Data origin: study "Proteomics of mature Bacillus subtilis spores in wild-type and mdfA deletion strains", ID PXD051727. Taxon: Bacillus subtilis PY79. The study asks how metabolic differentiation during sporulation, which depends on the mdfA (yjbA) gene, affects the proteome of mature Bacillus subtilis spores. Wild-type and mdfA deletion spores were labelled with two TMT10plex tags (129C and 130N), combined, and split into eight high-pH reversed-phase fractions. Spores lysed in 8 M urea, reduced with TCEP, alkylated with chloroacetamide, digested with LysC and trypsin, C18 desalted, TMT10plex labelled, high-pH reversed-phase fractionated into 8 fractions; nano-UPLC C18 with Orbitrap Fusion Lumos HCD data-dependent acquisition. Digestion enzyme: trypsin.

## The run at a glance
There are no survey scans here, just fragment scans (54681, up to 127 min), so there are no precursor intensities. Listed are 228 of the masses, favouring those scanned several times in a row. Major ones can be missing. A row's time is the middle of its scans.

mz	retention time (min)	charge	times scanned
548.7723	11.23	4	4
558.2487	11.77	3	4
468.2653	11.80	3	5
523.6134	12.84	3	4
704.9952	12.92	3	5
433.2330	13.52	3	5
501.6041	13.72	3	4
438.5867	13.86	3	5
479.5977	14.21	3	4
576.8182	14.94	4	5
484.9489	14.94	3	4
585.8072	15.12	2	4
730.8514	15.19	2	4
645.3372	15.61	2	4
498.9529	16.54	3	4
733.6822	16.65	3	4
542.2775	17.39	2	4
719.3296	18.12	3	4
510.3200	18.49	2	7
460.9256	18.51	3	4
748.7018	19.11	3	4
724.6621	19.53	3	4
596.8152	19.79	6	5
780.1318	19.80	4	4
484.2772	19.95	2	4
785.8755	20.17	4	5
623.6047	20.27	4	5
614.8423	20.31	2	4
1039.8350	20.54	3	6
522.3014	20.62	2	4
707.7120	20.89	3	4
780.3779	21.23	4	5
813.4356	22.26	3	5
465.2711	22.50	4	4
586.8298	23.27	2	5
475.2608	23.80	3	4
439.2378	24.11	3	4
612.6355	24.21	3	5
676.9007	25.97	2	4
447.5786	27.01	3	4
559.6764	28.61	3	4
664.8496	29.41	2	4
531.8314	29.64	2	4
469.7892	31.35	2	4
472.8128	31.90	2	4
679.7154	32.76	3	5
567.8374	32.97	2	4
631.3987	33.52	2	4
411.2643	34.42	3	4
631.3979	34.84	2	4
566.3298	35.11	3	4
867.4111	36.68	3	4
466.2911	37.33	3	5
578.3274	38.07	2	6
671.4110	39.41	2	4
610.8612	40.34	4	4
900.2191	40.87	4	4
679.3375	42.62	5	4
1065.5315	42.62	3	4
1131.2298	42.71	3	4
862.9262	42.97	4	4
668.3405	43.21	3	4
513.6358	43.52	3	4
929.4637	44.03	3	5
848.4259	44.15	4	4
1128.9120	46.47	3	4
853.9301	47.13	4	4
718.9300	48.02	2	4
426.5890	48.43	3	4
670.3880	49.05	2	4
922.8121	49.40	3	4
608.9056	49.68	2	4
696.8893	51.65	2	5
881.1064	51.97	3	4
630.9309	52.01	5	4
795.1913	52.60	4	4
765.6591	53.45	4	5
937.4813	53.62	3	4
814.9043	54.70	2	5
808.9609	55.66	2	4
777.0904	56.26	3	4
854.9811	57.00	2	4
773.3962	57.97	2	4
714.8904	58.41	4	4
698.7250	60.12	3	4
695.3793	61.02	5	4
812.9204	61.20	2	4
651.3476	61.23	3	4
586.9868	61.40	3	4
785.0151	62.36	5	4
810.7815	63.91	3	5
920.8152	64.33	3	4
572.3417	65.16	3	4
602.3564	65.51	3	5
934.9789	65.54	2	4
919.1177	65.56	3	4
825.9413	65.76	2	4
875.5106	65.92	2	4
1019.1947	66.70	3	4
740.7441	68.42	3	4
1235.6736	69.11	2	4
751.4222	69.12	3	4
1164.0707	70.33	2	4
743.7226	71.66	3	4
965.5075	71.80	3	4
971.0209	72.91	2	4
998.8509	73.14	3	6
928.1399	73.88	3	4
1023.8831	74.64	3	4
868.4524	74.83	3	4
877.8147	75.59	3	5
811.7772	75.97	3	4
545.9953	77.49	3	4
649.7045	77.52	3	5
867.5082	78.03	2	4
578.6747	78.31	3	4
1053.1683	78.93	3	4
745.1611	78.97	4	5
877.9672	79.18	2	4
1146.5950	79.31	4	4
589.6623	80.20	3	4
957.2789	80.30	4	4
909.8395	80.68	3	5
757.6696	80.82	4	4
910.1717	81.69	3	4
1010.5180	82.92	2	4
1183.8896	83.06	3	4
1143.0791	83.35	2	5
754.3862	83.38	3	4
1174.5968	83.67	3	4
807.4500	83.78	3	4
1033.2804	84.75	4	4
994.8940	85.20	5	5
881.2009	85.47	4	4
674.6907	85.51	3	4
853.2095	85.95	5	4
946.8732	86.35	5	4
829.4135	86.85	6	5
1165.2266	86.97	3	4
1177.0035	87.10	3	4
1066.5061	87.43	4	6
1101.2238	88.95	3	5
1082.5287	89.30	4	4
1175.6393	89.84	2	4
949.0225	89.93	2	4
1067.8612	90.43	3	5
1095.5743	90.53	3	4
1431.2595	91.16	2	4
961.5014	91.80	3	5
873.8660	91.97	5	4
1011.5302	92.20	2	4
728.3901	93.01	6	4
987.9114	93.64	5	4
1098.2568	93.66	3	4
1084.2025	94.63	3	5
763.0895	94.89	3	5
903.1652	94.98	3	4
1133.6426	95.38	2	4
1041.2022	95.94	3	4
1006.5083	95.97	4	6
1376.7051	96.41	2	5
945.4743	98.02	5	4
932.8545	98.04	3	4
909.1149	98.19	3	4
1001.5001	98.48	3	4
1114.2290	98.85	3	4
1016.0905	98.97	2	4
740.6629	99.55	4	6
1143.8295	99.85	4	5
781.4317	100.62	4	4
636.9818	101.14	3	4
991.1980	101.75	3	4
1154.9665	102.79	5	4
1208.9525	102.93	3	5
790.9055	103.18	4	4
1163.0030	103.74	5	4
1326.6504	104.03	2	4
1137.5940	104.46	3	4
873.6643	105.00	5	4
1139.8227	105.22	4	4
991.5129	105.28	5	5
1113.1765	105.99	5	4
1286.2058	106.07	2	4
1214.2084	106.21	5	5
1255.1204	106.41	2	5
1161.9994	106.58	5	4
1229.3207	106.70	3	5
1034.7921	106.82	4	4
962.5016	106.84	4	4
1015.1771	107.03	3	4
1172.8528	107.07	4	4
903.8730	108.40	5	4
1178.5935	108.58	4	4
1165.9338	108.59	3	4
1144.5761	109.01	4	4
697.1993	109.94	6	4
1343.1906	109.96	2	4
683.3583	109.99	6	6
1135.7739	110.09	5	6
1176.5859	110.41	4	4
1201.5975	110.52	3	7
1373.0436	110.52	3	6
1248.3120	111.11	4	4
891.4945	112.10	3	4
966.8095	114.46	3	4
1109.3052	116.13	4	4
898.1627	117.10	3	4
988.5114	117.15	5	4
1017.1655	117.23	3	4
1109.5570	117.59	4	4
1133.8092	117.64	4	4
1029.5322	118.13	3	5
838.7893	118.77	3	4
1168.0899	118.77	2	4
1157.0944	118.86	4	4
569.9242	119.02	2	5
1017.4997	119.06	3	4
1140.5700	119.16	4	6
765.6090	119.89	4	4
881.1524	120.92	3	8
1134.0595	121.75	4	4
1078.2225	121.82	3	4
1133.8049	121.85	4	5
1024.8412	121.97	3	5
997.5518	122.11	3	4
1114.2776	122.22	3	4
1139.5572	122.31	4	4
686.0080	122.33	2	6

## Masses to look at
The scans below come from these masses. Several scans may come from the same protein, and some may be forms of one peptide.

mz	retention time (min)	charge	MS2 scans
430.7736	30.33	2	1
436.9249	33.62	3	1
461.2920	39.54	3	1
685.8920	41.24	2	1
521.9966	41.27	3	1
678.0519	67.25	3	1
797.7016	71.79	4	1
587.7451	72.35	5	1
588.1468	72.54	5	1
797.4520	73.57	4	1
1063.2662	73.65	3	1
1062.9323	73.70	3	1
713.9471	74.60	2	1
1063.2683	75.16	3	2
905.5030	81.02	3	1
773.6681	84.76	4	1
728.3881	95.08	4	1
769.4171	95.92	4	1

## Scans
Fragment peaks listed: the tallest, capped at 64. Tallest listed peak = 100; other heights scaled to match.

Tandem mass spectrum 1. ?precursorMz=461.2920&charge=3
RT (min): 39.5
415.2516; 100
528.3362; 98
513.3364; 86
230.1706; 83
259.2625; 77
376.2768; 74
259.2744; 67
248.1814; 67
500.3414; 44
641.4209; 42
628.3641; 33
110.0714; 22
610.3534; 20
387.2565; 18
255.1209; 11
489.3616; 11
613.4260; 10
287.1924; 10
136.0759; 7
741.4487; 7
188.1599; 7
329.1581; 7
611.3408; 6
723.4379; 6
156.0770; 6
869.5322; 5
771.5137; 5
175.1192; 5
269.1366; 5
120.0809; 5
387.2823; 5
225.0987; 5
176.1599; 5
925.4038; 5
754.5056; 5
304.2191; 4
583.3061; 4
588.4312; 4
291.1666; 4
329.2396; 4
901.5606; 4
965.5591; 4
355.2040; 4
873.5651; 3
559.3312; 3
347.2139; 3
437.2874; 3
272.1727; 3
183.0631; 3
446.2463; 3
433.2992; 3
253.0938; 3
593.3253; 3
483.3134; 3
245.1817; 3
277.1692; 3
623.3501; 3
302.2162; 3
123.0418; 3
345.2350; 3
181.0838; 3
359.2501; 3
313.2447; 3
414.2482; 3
ID: (tmt)-GQILIN(deam)HK(tmt), probability 99%
Protein: Cell division ATP-binding protein FtsE (ftsE, O34814)
Ion assignments:
m/z 110.0714: immonium H
m/z 225.0987: internal N(deam)H-CO
m/z 230.1706: tag ion
m/z 253.0938: internal N(deam)H
m/z 287.1924: b1
m/z 359.2501: y1-NH3
m/z 376.2768: y1
m/z 387.2565: a2
m/z 415.2516: b2
m/z 500.3414: a3
m/z 513.3364: y2
m/z 528.3362: b3
m/z 610.3534: y3-H2O
m/z 611.3408: y3-NH3
m/z 613.4260: a4
m/z 628.3641: y3
m/z 641.4209: b4
m/z 723.4379: y4-H2O
m/z 741.4487: y4
m/z 754.5056: b5
m/z 869.5322: b6

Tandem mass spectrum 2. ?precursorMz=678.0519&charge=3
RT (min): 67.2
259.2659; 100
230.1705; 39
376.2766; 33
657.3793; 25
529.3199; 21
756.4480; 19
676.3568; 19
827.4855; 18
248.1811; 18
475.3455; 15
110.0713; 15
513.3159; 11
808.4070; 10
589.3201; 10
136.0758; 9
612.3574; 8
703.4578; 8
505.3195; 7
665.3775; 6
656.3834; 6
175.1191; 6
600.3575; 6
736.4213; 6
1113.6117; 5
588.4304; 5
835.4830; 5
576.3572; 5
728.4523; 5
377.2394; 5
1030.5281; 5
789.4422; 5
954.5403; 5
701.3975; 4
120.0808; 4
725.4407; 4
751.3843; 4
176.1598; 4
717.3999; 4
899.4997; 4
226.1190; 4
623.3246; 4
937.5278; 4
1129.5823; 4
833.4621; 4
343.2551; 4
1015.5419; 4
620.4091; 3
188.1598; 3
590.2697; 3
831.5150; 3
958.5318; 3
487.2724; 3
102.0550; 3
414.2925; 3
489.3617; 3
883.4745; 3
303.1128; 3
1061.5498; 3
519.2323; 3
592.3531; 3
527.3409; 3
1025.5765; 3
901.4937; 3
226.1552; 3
ID: (tmt)-EAGLGVAMGNAQDIVK(tmt) selected as M+1, probability 99%
Protein: 5-amino-6-(5-phospho-D-ribitylamino)uracil phosphatase YcsE (ycsE, P42962)
Ion assignments:
m/z 102.0550: immonium E
m/z 230.1705: tag ion
m/z 303.1128: internal MGN
m/z 376.2766: y1
m/z 475.3455: y2
m/z 487.2724: b3
m/z 588.4304: y3
m/z 600.3575: b4
m/z 657.3793: b5
m/z 703.4578: y4
m/z 728.4523: a6
m/z 756.4480: b6
m/z 827.4855: b7
m/z 831.5150: y5
m/z 958.5318: b8
m/z 1015.5419: b9
m/z 1129.5823: b10

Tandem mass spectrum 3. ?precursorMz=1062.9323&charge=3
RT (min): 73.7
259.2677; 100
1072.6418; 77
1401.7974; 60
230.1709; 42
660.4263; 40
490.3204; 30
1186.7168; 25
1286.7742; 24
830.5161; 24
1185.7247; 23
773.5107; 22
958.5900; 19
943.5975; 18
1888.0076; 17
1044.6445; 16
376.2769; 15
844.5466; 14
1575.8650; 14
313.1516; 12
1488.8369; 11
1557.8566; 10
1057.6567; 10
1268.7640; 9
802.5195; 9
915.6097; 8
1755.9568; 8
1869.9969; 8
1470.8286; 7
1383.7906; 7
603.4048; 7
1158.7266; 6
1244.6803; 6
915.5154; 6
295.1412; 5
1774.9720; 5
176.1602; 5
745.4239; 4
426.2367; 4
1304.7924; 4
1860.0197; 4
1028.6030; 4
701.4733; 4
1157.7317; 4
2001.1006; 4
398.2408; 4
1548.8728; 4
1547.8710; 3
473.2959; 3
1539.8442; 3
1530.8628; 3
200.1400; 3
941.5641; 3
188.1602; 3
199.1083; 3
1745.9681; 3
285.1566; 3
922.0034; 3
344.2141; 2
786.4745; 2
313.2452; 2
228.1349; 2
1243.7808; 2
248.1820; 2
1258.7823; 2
ID: (tmt)-NK(tmt)ELEITN(deam)SSPTNIEVNALGINK(tmt), probability 99%
Protein: 5-amino-6-(5-phospho-D-ribitylamino)uracil phosphatase YcsE (ycsE, P42962)
Ion assignments:
m/z 199.1083: internal PT
m/z 200.1400: internal NI-CO
m/z 228.1349: internal NI
m/z 230.1709: tag ion
m/z 285.1566: internal VNA
m/z 295.1412: internal PTN-H2O
m/z 313.1516: internal PTN
m/z 344.2141: b1
m/z 376.2769: y1
m/z 398.2408: internal VNAL
m/z 426.2367: internal PTNI
m/z 473.2959: y2-NH3
m/z 490.3204: y2
m/z 603.4048: y3
m/z 660.4263: y4
m/z 701.4733: b2
m/z 773.5107: y5
m/z 802.5195: a3
m/z 830.5161: b3
m/z 844.5466: y6
m/z 915.6097: a4
m/z 941.5641: y7-NH3
m/z 943.5975: b4
m/z 958.5900: y7
m/z 1044.6445: a5
m/z 1057.6567: y8
m/z 1072.6418: b5
m/z 1157.7317: a6
m/z 1185.7247: b6
m/z 1258.7823: a7
m/z 1268.7640: b7-H2O
m/z 1286.7742: b7
m/z 1383.7906: b8-H2O
m/z 1401.7974: b8
m/z 1470.8286: b9-H2O
m/z 1488.8369: b9
m/z 1547.8710: a10
m/z 1548.8728: a10 M+1
m/z 1557.8566: b10-H2O
m/z 1575.8650: b10
m/z 1755.9568: b12-H2O
m/z 1860.0197: a13
m/z 1869.9969: b13-H2O
m/z 1888.0076: b13
m/z 2001.1006: b14

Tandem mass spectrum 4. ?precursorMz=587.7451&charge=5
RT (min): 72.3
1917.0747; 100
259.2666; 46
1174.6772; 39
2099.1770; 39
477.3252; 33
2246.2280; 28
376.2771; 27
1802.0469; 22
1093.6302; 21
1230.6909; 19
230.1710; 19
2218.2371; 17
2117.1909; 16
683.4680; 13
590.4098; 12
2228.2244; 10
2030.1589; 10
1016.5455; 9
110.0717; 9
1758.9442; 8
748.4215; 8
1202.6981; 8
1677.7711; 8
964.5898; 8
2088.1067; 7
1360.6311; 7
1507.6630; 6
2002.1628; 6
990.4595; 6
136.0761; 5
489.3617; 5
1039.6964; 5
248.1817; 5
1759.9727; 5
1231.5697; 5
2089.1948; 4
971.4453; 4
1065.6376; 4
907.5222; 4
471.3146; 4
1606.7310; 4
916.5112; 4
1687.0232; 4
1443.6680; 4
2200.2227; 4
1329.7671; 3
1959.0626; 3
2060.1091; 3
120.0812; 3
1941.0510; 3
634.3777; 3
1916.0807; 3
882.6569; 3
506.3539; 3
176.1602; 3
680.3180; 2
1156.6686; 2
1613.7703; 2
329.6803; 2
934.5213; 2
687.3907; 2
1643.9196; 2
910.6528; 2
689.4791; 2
ID: (tmt)-TK(tmt)FEEHVK(tmt)DDISEVITK(tmt), probability 99%
Protein: Sporulation membrane protein YtrI (ytrI, O34460)
Ion assignments:
m/z 110.0717: immonium H
m/z 120.0812: immonium F
m/z 230.1710: tag ion
m/z 376.2771: y1
m/z 477.3252: y2
m/z 590.4098: y3
m/z 634.3777: internal K(tmt)FE
m/z 687.3907: internal VK(tmt)DD
m/z 689.4791: y4
m/z 964.5898: b4
m/z 1065.6376: a5
m/z 1093.6302: b5
m/z 1202.6981: a6
m/z 1230.6909: b6
m/z 1329.7671: b7
m/z 1687.0232: b8
m/z 1802.0469: b9
m/z 1917.0747: b10
m/z 2002.1628: a11
m/z 2030.1589: b11
m/z 2089.1948: a12
m/z 2099.1770: b12-H2O
m/z 2117.1909: b12
m/z 2218.2371: a13
m/z 2228.2244: b13-H2O
m/z 2246.2280: b13

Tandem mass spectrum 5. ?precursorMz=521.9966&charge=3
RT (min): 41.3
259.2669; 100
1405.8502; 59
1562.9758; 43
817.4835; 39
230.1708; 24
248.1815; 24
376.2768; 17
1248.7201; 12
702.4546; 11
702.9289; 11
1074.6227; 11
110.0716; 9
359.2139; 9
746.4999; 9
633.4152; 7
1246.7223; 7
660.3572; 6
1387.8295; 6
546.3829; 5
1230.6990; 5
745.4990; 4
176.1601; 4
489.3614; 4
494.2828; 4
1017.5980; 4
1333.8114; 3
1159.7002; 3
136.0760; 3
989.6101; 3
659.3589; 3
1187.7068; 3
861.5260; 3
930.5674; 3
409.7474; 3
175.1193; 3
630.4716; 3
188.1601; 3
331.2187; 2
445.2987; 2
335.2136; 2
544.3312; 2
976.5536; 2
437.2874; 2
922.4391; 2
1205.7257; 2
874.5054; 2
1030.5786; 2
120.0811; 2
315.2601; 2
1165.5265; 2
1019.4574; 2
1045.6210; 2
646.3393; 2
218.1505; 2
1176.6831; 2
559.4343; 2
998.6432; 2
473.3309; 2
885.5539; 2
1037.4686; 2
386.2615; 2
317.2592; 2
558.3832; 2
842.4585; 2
ID: (tmt)-K(tmt)DDLSGIK(tmt) selected as M+1, probability 99%
Protein: Probable ABC transporter extracellular-binding protein YckB (yckB, P42400)
Ion assignments:
m/z 230.1708: tag ion
m/z 376.2768: y1
m/z 489.3614: y2
m/z 546.3829: y3
m/z 559.4343: a1
m/z 633.4152: y4
m/z 702.4546: b2
m/z 746.4999: y5
m/z 817.4835: b3
m/z 861.5260: y6
m/z 930.5674: b4
m/z 976.5536: y7
m/z 989.6101: a5
m/z 1017.5980: b5
m/z 1074.6227: b6
m/z 1187.7068: b7
m/z 1562.9758: prec

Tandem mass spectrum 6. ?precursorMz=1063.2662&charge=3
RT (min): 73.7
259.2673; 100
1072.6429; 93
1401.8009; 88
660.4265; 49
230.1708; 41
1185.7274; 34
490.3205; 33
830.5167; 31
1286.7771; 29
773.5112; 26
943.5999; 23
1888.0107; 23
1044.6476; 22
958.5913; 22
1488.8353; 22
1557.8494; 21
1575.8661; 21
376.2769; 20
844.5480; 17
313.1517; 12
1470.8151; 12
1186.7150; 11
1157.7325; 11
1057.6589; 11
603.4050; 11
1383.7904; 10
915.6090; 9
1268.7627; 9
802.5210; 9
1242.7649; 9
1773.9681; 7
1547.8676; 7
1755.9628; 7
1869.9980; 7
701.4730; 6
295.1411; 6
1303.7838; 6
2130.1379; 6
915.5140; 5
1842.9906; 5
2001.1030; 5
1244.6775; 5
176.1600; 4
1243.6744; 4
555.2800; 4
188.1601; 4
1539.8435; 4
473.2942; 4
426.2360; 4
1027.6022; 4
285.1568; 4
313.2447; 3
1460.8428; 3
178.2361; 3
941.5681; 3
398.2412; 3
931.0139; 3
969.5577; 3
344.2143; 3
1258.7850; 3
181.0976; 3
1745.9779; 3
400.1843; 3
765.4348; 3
ID: (tmt)-NK(tmt)ELEITN(deam)SSPTNIEVNALGINK(tmt) selected as M+1, probability 90%
Protein: 5-amino-6-(5-phospho-D-ribitylamino)uracil phosphatase YcsE (ycsE, P42962)
Ion assignments:
m/z 230.1708: tag ion
m/z 285.1568: internal VNA
m/z 295.1411: internal PTN-H2O
m/z 313.1517: internal PTN
m/z 344.2143: b1
m/z 376.2769: y1
m/z 398.2412: internal VNAL
m/z 400.1843: internal SPTN
m/z 426.2360: internal PTNI
m/z 473.2942: y2-NH3
m/z 490.3205: y2
m/z 555.2800: internal PTNIE
m/z 603.4050: y3
m/z 660.4265: y4
m/z 701.4730: b2
m/z 773.5112: y5
m/z 802.5210: a3
m/z 830.5167: b3
m/z 844.5480: y6
m/z 915.6090: a4
m/z 941.5681: y7-NH3
m/z 943.5999: b4
m/z 958.5913: y7
m/z 1044.6476: a5
m/z 1057.6589: y8
m/z 1072.6429: b5
m/z 1157.7325: a6
m/z 1185.7274: b6
m/z 1243.6744: y21(2+)
m/z 1258.7850: a7
m/z 1268.7627: b7-H2O
m/z 1286.7771: b7
m/z 1383.7904: b8-H2O
m/z 1401.8009: b8
m/z 1460.8428: a9
m/z 1470.8151: b9-H2O
m/z 1488.8353: b9
m/z 1547.8676: a10
m/z 1557.8494: b10-H2O
m/z 1575.8661: b10
m/z 1745.9779: a12
m/z 1755.9628: b12-H2O
m/z 1773.9681: b12
m/z 1869.9980: b13-H2O
m/z 1888.0107: b13
m/z 2001.1030: b14
m/z 2130.1379: b15

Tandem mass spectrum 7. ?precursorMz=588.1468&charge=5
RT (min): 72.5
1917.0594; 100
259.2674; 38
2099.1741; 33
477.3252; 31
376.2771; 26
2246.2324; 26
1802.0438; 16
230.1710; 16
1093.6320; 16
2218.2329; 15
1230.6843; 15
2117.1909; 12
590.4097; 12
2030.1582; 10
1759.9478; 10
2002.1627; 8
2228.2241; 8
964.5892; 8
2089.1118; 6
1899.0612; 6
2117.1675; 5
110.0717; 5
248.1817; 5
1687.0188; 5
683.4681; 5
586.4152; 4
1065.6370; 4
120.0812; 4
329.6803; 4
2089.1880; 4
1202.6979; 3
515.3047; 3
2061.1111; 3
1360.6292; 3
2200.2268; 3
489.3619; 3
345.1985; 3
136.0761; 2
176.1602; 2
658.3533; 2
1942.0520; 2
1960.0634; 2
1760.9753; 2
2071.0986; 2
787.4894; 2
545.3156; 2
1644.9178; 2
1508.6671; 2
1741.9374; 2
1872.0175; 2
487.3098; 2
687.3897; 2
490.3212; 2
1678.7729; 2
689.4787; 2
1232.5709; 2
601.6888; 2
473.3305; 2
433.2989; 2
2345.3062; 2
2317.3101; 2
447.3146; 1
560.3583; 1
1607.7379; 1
ID: (tmt)-TK(tmt)FEEHVK(tmt)DDISEVITK(tmt) selected as M+2, probability 99%
Protein: Sporulation membrane protein YtrI (ytrI, O34460)
Ion assignments:
m/z 110.0717: immonium H
m/z 120.0812: immonium F
m/z 230.1710: tag ion
m/z 376.2771: y1
m/z 477.3252: y2
m/z 590.4097: y3
m/z 687.3897: internal VK(tmt)DD
m/z 689.4787: y4
m/z 964.5892: b4
m/z 1065.6370: a5
m/z 1093.6320: b5
m/z 1202.6979: a6
m/z 1230.6843: b6
m/z 1687.0188: b8
m/z 1802.0438: b9
m/z 1899.0612: b10-H2O
m/z 1917.0594: b10
m/z 2002.1627: a11
m/z 2030.1582: b11
m/z 2089.1880: a12
m/z 2099.1741: b12-H2O
m/z 2117.1909: b12
m/z 2218.2329: a13
m/z 2228.2241: b13-H2O
m/z 2246.2324: b13
m/z 2317.3101: a14
m/z 2345.3062: b14

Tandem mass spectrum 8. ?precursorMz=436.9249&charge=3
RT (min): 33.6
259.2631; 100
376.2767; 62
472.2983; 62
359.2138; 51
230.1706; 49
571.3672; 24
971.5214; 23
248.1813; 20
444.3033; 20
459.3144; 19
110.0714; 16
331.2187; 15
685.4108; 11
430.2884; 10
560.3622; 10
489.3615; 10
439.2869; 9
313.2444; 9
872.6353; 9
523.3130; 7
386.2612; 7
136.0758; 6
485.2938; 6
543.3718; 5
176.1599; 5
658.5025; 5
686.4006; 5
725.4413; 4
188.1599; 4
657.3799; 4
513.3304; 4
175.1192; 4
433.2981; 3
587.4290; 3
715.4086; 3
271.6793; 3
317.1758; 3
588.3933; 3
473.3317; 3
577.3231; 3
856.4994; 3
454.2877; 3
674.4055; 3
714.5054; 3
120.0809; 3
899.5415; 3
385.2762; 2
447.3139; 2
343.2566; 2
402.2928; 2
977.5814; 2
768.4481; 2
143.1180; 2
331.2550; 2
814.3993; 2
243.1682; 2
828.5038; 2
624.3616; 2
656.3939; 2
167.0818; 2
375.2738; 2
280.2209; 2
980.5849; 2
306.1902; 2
ID: (tmt)-EIVNTM(ox)K(tmt), probability 99%
Protein: Cell division ATP-binding protein FtsE (ftsE, O34814)
Ion assignments:
m/z 230.1706: tag ion
m/z 331.2187: a1
m/z 359.2138: b1
m/z 376.2767: y1
m/z 444.3033: a2
m/z 454.2877: b2-H2O
m/z 459.3144: y2-CH4SO
m/z 472.2983: b2
m/z 523.3130: y2
m/z 543.3718: a3
m/z 560.3622: y3-CH4SO
m/z 571.3672: b3
m/z 624.3616: y3
m/z 674.4055: y4-CH4SO
m/z 685.4108: b4
m/z 768.4481: b5-H2O

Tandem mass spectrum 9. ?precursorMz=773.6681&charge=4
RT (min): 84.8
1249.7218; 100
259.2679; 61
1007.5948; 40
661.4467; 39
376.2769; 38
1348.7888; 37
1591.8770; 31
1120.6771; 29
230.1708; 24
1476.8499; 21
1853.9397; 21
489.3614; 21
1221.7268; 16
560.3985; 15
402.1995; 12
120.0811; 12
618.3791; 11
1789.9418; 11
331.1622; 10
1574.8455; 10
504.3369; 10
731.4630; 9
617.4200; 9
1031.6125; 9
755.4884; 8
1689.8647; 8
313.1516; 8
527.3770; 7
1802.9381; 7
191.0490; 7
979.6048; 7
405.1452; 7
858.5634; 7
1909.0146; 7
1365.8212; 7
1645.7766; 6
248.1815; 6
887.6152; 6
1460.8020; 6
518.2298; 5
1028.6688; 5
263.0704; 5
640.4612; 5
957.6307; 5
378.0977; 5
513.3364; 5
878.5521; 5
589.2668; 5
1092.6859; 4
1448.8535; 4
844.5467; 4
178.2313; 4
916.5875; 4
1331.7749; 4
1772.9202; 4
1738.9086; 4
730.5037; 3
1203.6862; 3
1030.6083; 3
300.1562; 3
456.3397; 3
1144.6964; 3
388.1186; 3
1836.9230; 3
ID: (tmt)-LIAIDM(ox)DGTLLNDEQLISDENRK(tmt) selected as M+1, probability 85%
Protein: 5-amino-6-(5-phospho-D-ribitylamino)uracil phosphatase YcsE (ycsE, P42962)
Ion assignments:
m/z 230.1708: tag ion
m/z 376.2769: y1
m/z 456.3397: b2
m/z 527.3770: b3
m/z 640.4612: b4
m/z 755.4884: b5
m/z 1203.6862: y8
m/z 1460.8020: y10
m/z 1689.8647: y12
m/z 1802.9381: y13

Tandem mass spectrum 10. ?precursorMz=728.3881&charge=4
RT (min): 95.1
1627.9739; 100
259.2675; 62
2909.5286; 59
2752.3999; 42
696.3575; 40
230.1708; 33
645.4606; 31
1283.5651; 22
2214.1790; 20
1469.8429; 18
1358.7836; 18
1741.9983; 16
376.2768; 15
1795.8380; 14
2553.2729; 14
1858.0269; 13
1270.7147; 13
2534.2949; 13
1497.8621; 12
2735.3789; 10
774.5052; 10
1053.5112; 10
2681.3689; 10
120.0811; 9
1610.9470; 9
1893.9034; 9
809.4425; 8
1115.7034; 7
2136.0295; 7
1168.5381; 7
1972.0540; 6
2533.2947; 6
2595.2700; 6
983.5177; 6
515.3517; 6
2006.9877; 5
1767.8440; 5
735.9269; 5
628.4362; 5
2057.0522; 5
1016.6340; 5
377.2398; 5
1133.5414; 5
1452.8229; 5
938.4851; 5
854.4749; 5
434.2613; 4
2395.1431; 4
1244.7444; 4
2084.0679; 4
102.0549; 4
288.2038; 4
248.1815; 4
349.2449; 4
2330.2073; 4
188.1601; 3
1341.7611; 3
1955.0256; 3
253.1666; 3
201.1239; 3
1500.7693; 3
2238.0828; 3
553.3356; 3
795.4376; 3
ID: (tmt)-FGFDIEDDDIRNEVLEELRK(tmt), probability 99%
Protein: 5-amino-6-(5-phospho-D-ribitylamino)uracil phosphatase YcsE (ycsE, P42962)
Ion assignments:
m/z 102.0549: immonium E
m/z 120.0811: immonium F
m/z 230.1708: tag ion
m/z 349.2449: a1
m/z 376.2768: y1
m/z 377.2398: b1
m/z 434.2613: b2
m/z 515.3517: y2-NH3
m/z 553.3356: a3
m/z 628.4362: y3-NH3
m/z 645.4606: y3
m/z 696.3575: b4
m/z 774.5052: y4
m/z 809.4425: b5
m/z 938.4851: b6
m/z 1016.6340: y6
m/z 1053.5112: b7
m/z 1115.7034: y7
m/z 1133.5414: b17(2+)
m/z 1168.5381: b8
m/z 1244.7444: y8
m/z 1283.5651: b9
m/z 1341.7611: y9-NH3
m/z 1358.7836: y9
m/z 1497.8621: y10-NH3
m/z 1610.9470: y11-NH3
m/z 1627.9739: y11
m/z 1767.8440: a13
m/z 1795.8380: b13
m/z 1858.0269: y13
m/z 2330.2073: y17
m/z 2534.2949: y19

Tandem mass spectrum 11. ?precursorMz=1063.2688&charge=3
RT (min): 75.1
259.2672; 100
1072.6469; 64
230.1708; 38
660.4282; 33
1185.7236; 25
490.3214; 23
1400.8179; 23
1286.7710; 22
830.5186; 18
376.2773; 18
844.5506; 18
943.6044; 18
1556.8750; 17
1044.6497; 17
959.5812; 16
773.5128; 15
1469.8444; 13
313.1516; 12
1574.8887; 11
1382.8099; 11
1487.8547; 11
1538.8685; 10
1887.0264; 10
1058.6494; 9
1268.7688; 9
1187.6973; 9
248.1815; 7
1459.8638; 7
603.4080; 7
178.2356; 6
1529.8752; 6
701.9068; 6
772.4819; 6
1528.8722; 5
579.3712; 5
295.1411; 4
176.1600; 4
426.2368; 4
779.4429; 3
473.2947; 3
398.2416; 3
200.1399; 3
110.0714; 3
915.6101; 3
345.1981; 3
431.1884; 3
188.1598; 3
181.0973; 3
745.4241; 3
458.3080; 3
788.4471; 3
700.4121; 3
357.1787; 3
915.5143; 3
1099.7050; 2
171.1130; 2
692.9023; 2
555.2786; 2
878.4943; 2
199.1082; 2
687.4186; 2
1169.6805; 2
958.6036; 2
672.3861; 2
ID: (tmt)-NK(tmt)ELEITNSSPTNIEVN(deam)ALGINK(tmt) selected as M+1, probability 90%
Protein: 5-amino-6-(5-phospho-D-ribitylamino)uracil phosphatase YcsE (ycsE, P42962)
Ion assignments:
m/z 171.1130: internal LG
m/z 181.0973: internal PT-H2O
m/z 199.1082: internal PT
m/z 230.1708: tag ion
m/z 295.1411: internal PTN-H2O
m/z 313.1516: internal PTN
m/z 357.1787: internal NIE
m/z 376.2773: y1
m/z 398.2416: internal LGIN
m/z 426.2368: internal PTNI
m/z 473.2947: y2-NH3
m/z 490.3214: y2
m/z 555.2786: internal PTNIE
m/z 603.4080: y3
m/z 660.4282: y4
m/z 773.5128: y5
m/z 830.5186: b3
m/z 844.5506: y6
m/z 878.4943: b12-NH3(2+)
m/z 915.6101: a4
m/z 943.6044: b4
m/z 959.5812: y7
m/z 1044.6497: a5
m/z 1058.6494: y8
m/z 1072.6469: b5
m/z 1169.6805: y9-H2O
m/z 1185.7236: b6
m/z 1187.6973: y9
m/z 1268.7688: b7-H2O
m/z 1286.7710: b7
m/z 1382.8099: b8-H2O
m/z 1400.8179: b8
m/z 1459.8638: a9
m/z 1469.8444: b9-H2O
m/z 1487.8547: b9
m/z 1556.8750: b10-H2O
m/z 1574.8887: b10
m/z 1887.0264: b13

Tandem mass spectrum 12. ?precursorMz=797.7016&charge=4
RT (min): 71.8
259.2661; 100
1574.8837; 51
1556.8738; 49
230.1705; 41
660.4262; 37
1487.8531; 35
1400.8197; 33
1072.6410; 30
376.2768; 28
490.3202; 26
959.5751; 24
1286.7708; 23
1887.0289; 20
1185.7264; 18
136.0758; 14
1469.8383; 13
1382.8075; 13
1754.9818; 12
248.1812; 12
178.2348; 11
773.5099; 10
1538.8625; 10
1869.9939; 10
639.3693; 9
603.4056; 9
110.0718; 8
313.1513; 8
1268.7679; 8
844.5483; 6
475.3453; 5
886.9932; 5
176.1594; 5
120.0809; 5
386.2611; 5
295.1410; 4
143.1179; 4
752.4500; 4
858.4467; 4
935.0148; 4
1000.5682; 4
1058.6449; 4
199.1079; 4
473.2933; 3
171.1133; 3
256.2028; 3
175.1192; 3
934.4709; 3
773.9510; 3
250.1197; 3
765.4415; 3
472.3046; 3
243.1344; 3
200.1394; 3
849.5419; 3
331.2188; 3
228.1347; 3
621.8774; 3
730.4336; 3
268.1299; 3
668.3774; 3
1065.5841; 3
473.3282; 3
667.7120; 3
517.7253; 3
ID: (tmt)-NK(tmt)ELEITNSSPTNIEVN(deam)ALGINK(tmt) selected as M+1, probability 90%
Protein: 5-amino-6-(5-phospho-D-ribitylamino)uracil phosphatase YcsE (ycsE, P42962)
Ion assignments:
m/z 143.1179: internal LG-CO
m/z 171.1133: internal LG
m/z 199.1079: internal PT
m/z 200.1394: internal NI-CO
m/z 228.1347: internal NI
m/z 230.1705: tag ion
m/z 243.1344: internal EL
m/z 295.1410: internal PTN-H2O
m/z 313.1513: internal PTN
m/z 376.2768: y1
m/z 472.3046: b4(2+)
m/z 473.2933: y2-NH3
m/z 490.3202: y2
m/z 603.4056: y3
m/z 660.4262: y4
m/z 773.5099: y5
m/z 844.5483: y6
m/z 886.9932: b12(2+)
m/z 935.0148: b13-H2O(2+)
m/z 959.5751: y7
m/z 1000.5682: b14(2+)
m/z 1058.6449: y8
m/z 1072.6410: b5
m/z 1185.7264: b6
m/z 1268.7679: b7-H2O
m/z 1286.7708: b7
m/z 1382.8075: b8-H2O
m/z 1400.8197: b8
m/z 1469.8383: b9-H2O
m/z 1487.8531: b9
m/z 1556.8738: b10-H2O
m/z 1574.8837: b10
m/z 1754.9818: b12-H2O
m/z 1869.9939: b13-NH3
m/z 1887.0289: b13

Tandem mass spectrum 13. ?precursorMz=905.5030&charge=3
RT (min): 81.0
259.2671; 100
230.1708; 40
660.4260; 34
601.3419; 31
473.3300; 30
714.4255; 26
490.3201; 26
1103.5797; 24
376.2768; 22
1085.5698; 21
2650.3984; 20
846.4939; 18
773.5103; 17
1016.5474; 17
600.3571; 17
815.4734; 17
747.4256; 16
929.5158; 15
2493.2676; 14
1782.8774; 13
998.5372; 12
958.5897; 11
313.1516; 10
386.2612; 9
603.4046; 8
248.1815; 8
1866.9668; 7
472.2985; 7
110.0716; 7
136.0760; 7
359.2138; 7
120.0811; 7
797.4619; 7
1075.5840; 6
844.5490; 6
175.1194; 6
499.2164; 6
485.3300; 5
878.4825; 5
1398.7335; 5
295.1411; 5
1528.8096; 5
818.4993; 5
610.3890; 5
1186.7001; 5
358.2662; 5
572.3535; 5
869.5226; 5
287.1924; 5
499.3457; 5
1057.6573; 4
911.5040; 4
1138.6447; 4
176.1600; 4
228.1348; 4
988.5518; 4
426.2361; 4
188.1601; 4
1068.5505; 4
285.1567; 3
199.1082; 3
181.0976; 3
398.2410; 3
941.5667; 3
Relative to scan 3, this peptide measures about 472.29 Da lighter. Recurring here: scan 3's y1, y2, y3, y4, y5, y6, y7 and y8. Shifted by that mass: scan 3's b8 to 929.5158 (b6 here), b9 to 1016.5474 (b7 here), b10 to 1103.5797 (b8 here), b14 to 1528.8096 (b12 here).
ID: (tmt)-ELEITNSSPTNIEVNALGINK(tmt), probability 99%
Protein: 5-amino-6-(5-phospho-D-ribitylamino)uracil phosphatase YcsE (ycsE, P42962)
Ion assignments:
m/z 181.0976: internal PT-H2O
m/z 199.1082: internal PT
m/z 228.1348: internal NI
m/z 230.1708: tag ion
m/z 285.1567: internal VNA
m/z 295.1411: internal PTN-H2O
m/z 313.1516: internal PTN
m/z 358.2662: y1-H2O
m/z 359.2138: b1
m/z 376.2768: y1
m/z 398.2410: internal VNAL
m/z 426.2361: internal PTNI
m/z 472.2985: b2
m/z 490.3201: y2
m/z 601.3419: b3
m/z 603.4046: y3
m/z 660.4260: y4
m/z 714.4255: b4
m/z 773.5103: y5
m/z 797.4619: b5-H2O
m/z 815.4734: b5
m/z 844.5490: y6
m/z 911.5040: b6-H2O
m/z 929.5158: b6
m/z 941.5667: y7-NH3
m/z 958.5897: y7
m/z 988.5518: a7
m/z 998.5372: b7-H2O
m/z 1016.5474: b7
m/z 1057.6573: y8
m/z 1075.5840: a8
m/z 1085.5698: b8-H2O
m/z 1103.5797: b8
m/z 1186.7001: y9
m/z 1528.8096: b12

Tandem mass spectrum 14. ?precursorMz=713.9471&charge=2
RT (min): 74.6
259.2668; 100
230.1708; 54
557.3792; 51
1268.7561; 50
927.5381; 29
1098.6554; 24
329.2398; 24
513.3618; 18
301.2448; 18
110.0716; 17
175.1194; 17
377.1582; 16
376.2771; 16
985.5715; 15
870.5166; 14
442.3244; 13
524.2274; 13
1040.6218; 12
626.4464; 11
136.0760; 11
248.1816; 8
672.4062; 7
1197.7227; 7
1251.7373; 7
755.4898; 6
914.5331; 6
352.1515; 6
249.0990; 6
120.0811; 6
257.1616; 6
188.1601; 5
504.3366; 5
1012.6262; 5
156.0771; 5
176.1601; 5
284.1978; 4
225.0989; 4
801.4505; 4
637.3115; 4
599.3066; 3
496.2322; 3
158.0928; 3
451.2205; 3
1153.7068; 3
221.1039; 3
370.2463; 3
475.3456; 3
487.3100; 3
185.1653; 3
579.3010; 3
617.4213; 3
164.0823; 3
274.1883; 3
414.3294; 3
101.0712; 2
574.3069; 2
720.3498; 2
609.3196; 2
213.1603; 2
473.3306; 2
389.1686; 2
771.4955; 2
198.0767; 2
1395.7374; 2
ID: (tmt)-VIAIEDGIIVR, probability 99%
Protein: Cell division ATP-binding protein FtsE (ftsE, O34814)
Ion assignments:
m/z 158.0928: y1-NH3
m/z 175.1194: y1
m/z 185.1653: internal IV-CO
m/z 213.1603: internal IV
m/z 230.1708: tag ion
m/z 257.1616: y2-NH3
m/z 274.1883: y2
m/z 284.1978: internal GII
m/z 301.2448: a1
m/z 329.2398: b1
m/z 370.2463: y3-NH3
m/z 414.3294: a2
m/z 442.3244: b2
m/z 513.3618: b3
m/z 557.3792: y5
m/z 626.4464: b4
m/z 672.4062: y6
m/z 755.4898: b5
m/z 801.4505: y7
m/z 870.5166: b6
m/z 914.5331: y8
m/z 927.5381: b7
m/z 985.5715: y9
m/z 1012.6262: a8
m/z 1040.6218: b8
m/z 1098.6554: y10
m/z 1153.7068: b9

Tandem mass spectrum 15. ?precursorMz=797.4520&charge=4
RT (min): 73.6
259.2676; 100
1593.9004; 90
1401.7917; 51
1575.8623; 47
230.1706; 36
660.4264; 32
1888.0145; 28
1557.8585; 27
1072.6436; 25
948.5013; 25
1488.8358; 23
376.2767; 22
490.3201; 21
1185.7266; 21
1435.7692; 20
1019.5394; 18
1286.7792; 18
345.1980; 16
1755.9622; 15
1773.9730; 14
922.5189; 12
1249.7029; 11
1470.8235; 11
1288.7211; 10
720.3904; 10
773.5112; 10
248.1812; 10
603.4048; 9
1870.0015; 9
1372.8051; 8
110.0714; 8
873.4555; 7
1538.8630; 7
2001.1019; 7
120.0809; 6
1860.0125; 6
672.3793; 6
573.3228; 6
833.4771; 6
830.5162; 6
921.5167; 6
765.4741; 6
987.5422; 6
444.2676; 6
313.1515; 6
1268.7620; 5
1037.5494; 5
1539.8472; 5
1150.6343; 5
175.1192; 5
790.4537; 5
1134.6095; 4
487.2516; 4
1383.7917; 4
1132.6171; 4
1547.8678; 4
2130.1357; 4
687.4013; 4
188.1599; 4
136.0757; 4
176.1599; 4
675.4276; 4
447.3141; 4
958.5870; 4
The same neutral mass as scan 3, at another charge and at about the same time. The peaks in common include that scan's b13, b14, y1, y2, y3, y4, y5 and y7.
ID: (tmt)-NK(tmt)ELEITN(deam)SSPTNIEVNALGINK(tmt), probability 98%
Protein: 5-amino-6-(5-phospho-D-ribitylamino)uracil phosphatase YcsE (ycsE, P42962)
Ion assignments:
m/z 230.1706: tag ion
m/z 313.1515: internal PTN
m/z 376.2767: y1
m/z 490.3201: y2
m/z 603.4048: y3
m/z 660.4264: y4
m/z 773.5112: y5
m/z 830.5162: b3
m/z 958.5870: y7
m/z 1072.6436: b5
m/z 1185.7266: b6
m/z 1268.7620: b7-H2O
m/z 1286.7792: b7
m/z 1383.7917: b8-H2O
m/z 1401.7917: b8
m/z 1470.8235: b9-H2O
m/z 1488.8358: b9
m/z 1547.8678: a10
m/z 1557.8585: b10-H2O
m/z 1575.8623: b10
m/z 1593.9004: prec(2+)
m/z 1755.9622: b12-H2O
m/z 1773.9730: b12
m/z 1860.0125: a13
m/z 1870.0015: b13-H2O
m/z 1888.0145: b13
m/z 2001.1019: b14
m/z 2130.1357: b15

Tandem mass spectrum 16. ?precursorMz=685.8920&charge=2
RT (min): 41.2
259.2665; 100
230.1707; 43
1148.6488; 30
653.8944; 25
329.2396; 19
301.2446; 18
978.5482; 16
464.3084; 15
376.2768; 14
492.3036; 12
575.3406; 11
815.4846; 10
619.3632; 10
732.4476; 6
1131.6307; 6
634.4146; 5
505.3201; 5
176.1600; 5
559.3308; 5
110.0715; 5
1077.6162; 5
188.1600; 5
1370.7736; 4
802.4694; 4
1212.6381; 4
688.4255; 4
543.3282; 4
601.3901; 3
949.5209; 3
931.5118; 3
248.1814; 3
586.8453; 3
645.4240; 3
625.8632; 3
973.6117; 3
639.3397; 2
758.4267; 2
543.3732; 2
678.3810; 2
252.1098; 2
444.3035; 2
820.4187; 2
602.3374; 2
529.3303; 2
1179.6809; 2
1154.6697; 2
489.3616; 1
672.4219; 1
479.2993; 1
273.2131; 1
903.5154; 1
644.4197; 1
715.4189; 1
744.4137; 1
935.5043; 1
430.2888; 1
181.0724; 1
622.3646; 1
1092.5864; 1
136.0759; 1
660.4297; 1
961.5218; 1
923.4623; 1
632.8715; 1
ID: (tmt)-VYM(ox)INEK(tmt), probability 99%
Protein: Sporulation membrane protein YtrI (ytrI, O34460)
Ion assignments:
m/z 136.0759: immonium Y
m/z 230.1707: tag ion
m/z 301.2446: a1
m/z 329.2396: b1
m/z 376.2768: y1
m/z 464.3084: a2
m/z 492.3036: b2
m/z 505.3201: y2
m/z 575.3406: b3-CH4SO
m/z 602.3374: y3-NH3
m/z 619.3632: y3
m/z 639.3397: b3
m/z 653.8944: prec-CH4SO(2+)
m/z 688.4255: b4-CH4SO
m/z 715.4189: y4-NH3
m/z 732.4476: y4
m/z 802.4694: b5-CH4SO
m/z 815.4846: y5-CH4SO
m/z 931.5118: b6-CH4SO
m/z 978.5482: y6-CH4SO
m/z 1370.7736: prec

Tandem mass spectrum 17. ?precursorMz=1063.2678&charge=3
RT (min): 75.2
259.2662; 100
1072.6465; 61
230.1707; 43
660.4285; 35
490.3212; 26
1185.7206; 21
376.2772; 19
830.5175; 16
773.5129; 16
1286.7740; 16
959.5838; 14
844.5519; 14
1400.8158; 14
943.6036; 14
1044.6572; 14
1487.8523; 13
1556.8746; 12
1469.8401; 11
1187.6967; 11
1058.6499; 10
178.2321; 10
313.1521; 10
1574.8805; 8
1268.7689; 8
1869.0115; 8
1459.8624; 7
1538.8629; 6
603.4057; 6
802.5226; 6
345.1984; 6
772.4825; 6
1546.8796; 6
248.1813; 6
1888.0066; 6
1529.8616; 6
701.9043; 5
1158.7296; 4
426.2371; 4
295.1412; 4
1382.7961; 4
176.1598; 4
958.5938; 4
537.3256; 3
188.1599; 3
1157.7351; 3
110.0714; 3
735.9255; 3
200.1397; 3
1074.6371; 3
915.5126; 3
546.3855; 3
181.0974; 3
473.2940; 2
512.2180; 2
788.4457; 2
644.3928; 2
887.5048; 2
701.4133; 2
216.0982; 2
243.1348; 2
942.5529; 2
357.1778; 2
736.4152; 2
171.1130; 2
ID: (tmt)-NK(tmt)ELEITNSSPTNIEVN(deam)ALGINK(tmt) selected as M+1, probability 85%; (tmt)-NK(tmt)ELEITNSSPTN(deam)IEVN(deam)ALGINK(tmt), probability 5%
The 1 Da shift has two readings: isotope or deamidation.
Protein: 5-amino-6-(5-phospho-D-ribitylamino)uracil phosphatase YcsE (ycsE, P42962)
Ion assignments, taking the likeliest candidate:
m/z 171.1130: internal LG
m/z 216.0982: internal TN
m/z 230.1707: tag ion
m/z 243.1348: internal EL
m/z 295.1412: internal PTN-H2O
m/z 313.1521: internal PTN
m/z 357.1778: internal NIE
m/z 376.2772: y1
m/z 426.2371: internal PTNI
m/z 473.2940: y2-NH3
m/z 490.3212: y2
m/z 603.4057: y3
m/z 660.4285: y4
m/z 735.9255: b9-NH3(2+)
m/z 773.5129: y5
m/z 802.5226: a3
m/z 830.5175: b3
m/z 844.5519: y6
m/z 942.5529: y7-NH3
m/z 943.6036: b4
m/z 959.5838: y7
m/z 1044.6572: a5
m/z 1058.6499: y8
m/z 1072.6465: b5
m/z 1157.7351: a6
m/z 1158.7296: a6 M+1
m/z 1185.7206: b6
m/z 1187.6967: y9
m/z 1268.7689: b7-H2O
m/z 1286.7740: b7
m/z 1400.8158: b8
m/z 1459.8624: a9
m/z 1469.8401: b9-H2O
m/z 1487.8523: b9
m/z 1556.8746: b10-H2O
m/z 1574.8805: b10
m/z 1869.0115: b13-H2O

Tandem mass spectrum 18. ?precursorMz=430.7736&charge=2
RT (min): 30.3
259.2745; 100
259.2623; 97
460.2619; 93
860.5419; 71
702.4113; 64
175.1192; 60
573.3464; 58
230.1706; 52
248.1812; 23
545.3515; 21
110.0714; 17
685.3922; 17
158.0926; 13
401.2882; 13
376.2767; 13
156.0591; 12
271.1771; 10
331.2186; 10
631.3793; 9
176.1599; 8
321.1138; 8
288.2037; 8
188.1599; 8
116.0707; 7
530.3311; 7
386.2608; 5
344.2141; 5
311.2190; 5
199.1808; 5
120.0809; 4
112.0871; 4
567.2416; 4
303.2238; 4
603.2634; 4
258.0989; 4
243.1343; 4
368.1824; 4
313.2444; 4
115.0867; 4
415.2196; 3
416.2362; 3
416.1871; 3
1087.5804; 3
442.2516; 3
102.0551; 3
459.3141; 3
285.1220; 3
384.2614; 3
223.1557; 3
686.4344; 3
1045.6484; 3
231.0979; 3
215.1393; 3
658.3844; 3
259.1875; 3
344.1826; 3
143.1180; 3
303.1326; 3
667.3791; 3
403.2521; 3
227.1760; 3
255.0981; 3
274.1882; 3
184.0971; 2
ID: unknown

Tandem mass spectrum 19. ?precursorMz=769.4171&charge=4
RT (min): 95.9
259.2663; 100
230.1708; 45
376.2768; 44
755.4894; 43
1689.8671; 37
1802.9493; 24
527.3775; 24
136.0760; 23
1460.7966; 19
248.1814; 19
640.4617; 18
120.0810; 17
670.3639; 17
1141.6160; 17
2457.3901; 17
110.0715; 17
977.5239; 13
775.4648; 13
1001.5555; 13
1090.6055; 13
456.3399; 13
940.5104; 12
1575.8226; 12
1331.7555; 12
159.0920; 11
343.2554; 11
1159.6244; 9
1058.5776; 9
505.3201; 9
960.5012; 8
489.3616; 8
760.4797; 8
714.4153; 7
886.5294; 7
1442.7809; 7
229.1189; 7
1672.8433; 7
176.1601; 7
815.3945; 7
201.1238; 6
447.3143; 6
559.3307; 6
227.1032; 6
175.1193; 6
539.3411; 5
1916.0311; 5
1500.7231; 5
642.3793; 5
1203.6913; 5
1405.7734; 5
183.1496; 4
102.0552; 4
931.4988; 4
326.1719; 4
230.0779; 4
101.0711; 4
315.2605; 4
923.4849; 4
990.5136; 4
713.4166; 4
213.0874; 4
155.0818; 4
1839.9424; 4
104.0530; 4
ID: (tmt)-LIAIDMDGTLLNDEQLISDENRK(tmt), probability 99%
Protein: 5-amino-6-(5-phospho-D-ribitylamino)uracil phosphatase YcsE (ycsE, P42962)
Ion assignments:
m/z 101.0711: immonium Q
m/z 102.0552: immonium E
m/z 104.0530: immonium M
m/z 201.1238: internal IS
m/z 229.1189: internal ID
m/z 230.0779: internal ND
m/z 230.1708: tag ion
m/z 315.2605: a1
m/z 343.2554: b1
m/z 376.2768: y1
m/z 456.3399: b2
m/z 527.3775: b3
m/z 640.4617: b4
m/z 755.4894: b5
m/z 775.4648: y4
m/z 886.5294: b6
m/z 960.5012: y6-NH3
m/z 977.5239: y6
m/z 1001.5555: b7
m/z 1058.5776: b8
m/z 1090.6055: y7
m/z 1141.6160: b9-H2O
m/z 1159.6244: b9
m/z 1203.6913: y8
m/z 1331.7555: y9
m/z 1442.7809: y10-H2O
m/z 1460.7966: y10
m/z 1575.8226: y11
m/z 1672.8433: y12-NH3
m/z 1689.8671: y12
m/z 1802.9493: y13
m/z 1916.0311: y14

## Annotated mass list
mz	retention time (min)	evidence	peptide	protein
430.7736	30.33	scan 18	not assigned	-
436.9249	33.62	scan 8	(tmt)-EIVNTM(ox)K(tmt)	ftsE
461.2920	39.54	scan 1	(tmt)-GQILIN(deam)HK(tmt)	ftsE
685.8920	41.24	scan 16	(tmt)-VYM(ox)INEK(tmt)	ytrI
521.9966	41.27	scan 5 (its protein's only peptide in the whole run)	(tmt)-K(tmt)DDLSGIK(tmt) selected as M+1	yckB (rests on one peptide)
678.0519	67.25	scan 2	(tmt)-EAGLGVAMGNAQDIVK(tmt) selected as M+1	ycsE
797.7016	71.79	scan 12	(tmt)-NK(tmt)ELEITNSSPTNIEVN(deam)ALGINK(tmt) selected as M+1	ycsE
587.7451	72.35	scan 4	(tmt)-TK(tmt)FEEHVK(tmt)DDISEVITK(tmt)	ytrI
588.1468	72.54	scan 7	(tmt)-TK(tmt)FEEHVK(tmt)DDISEVITK(tmt) selected as M+2	ytrI
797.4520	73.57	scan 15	(tmt)-NK(tmt)ELEITN(deam)SSPTNIEVNALGINK(tmt)	ycsE
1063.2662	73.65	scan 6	(tmt)-NK(tmt)ELEITN(deam)SSPTNIEVNALGINK(tmt) selected as M+1	ycsE
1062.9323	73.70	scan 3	(tmt)-NK(tmt)ELEITN(deam)SSPTNIEVNALGINK(tmt)	ycsE
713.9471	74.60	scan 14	(tmt)-VIAIEDGIIVR	ftsE
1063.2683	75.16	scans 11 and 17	(tmt)-NK(tmt)ELEITNSSPTNIEVN(deam)ALGINK(tmt) selected as M+1	ycsE
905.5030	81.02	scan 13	(tmt)-ELEITNSSPTNIEVNALGINK(tmt)	ycsE
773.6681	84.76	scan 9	(tmt)-LIAIDM(ox)DGTLLNDEQLISDENRK(tmt) selected as M+1	ycsE
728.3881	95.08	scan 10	(tmt)-FGFDIEDDDIRNEVLEELRK(tmt)	ycsE
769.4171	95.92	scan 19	(tmt)-LIAIDMDGTLLNDEQLISDENRK(tmt)	ycsE

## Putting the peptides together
- Scans 1, 8 and 14: 3 peptides of Cell division ATP-binding protein FtsE (ftsE, O34814). These scans cover residues 57-64, 198-204 and 207-217 of its 228 residues.
- Scans 2, 3, 6, 9, 10, 11, 12, 13, 15, 17 and 19: 5 peptides of 5-amino-6-(5-phospho-D-ribitylamino)uracil phosphatase YcsE (ycsE, P42962). These scans cover residues 12-34, 135-177 and 210-225 of its 249 residues.
- Scans 4, 7 and 16: 2 peptides of Sporulation membrane protein YtrI (ytrI, O34460). These scans cover residues 100-116 and 136-142 of its 167 residues.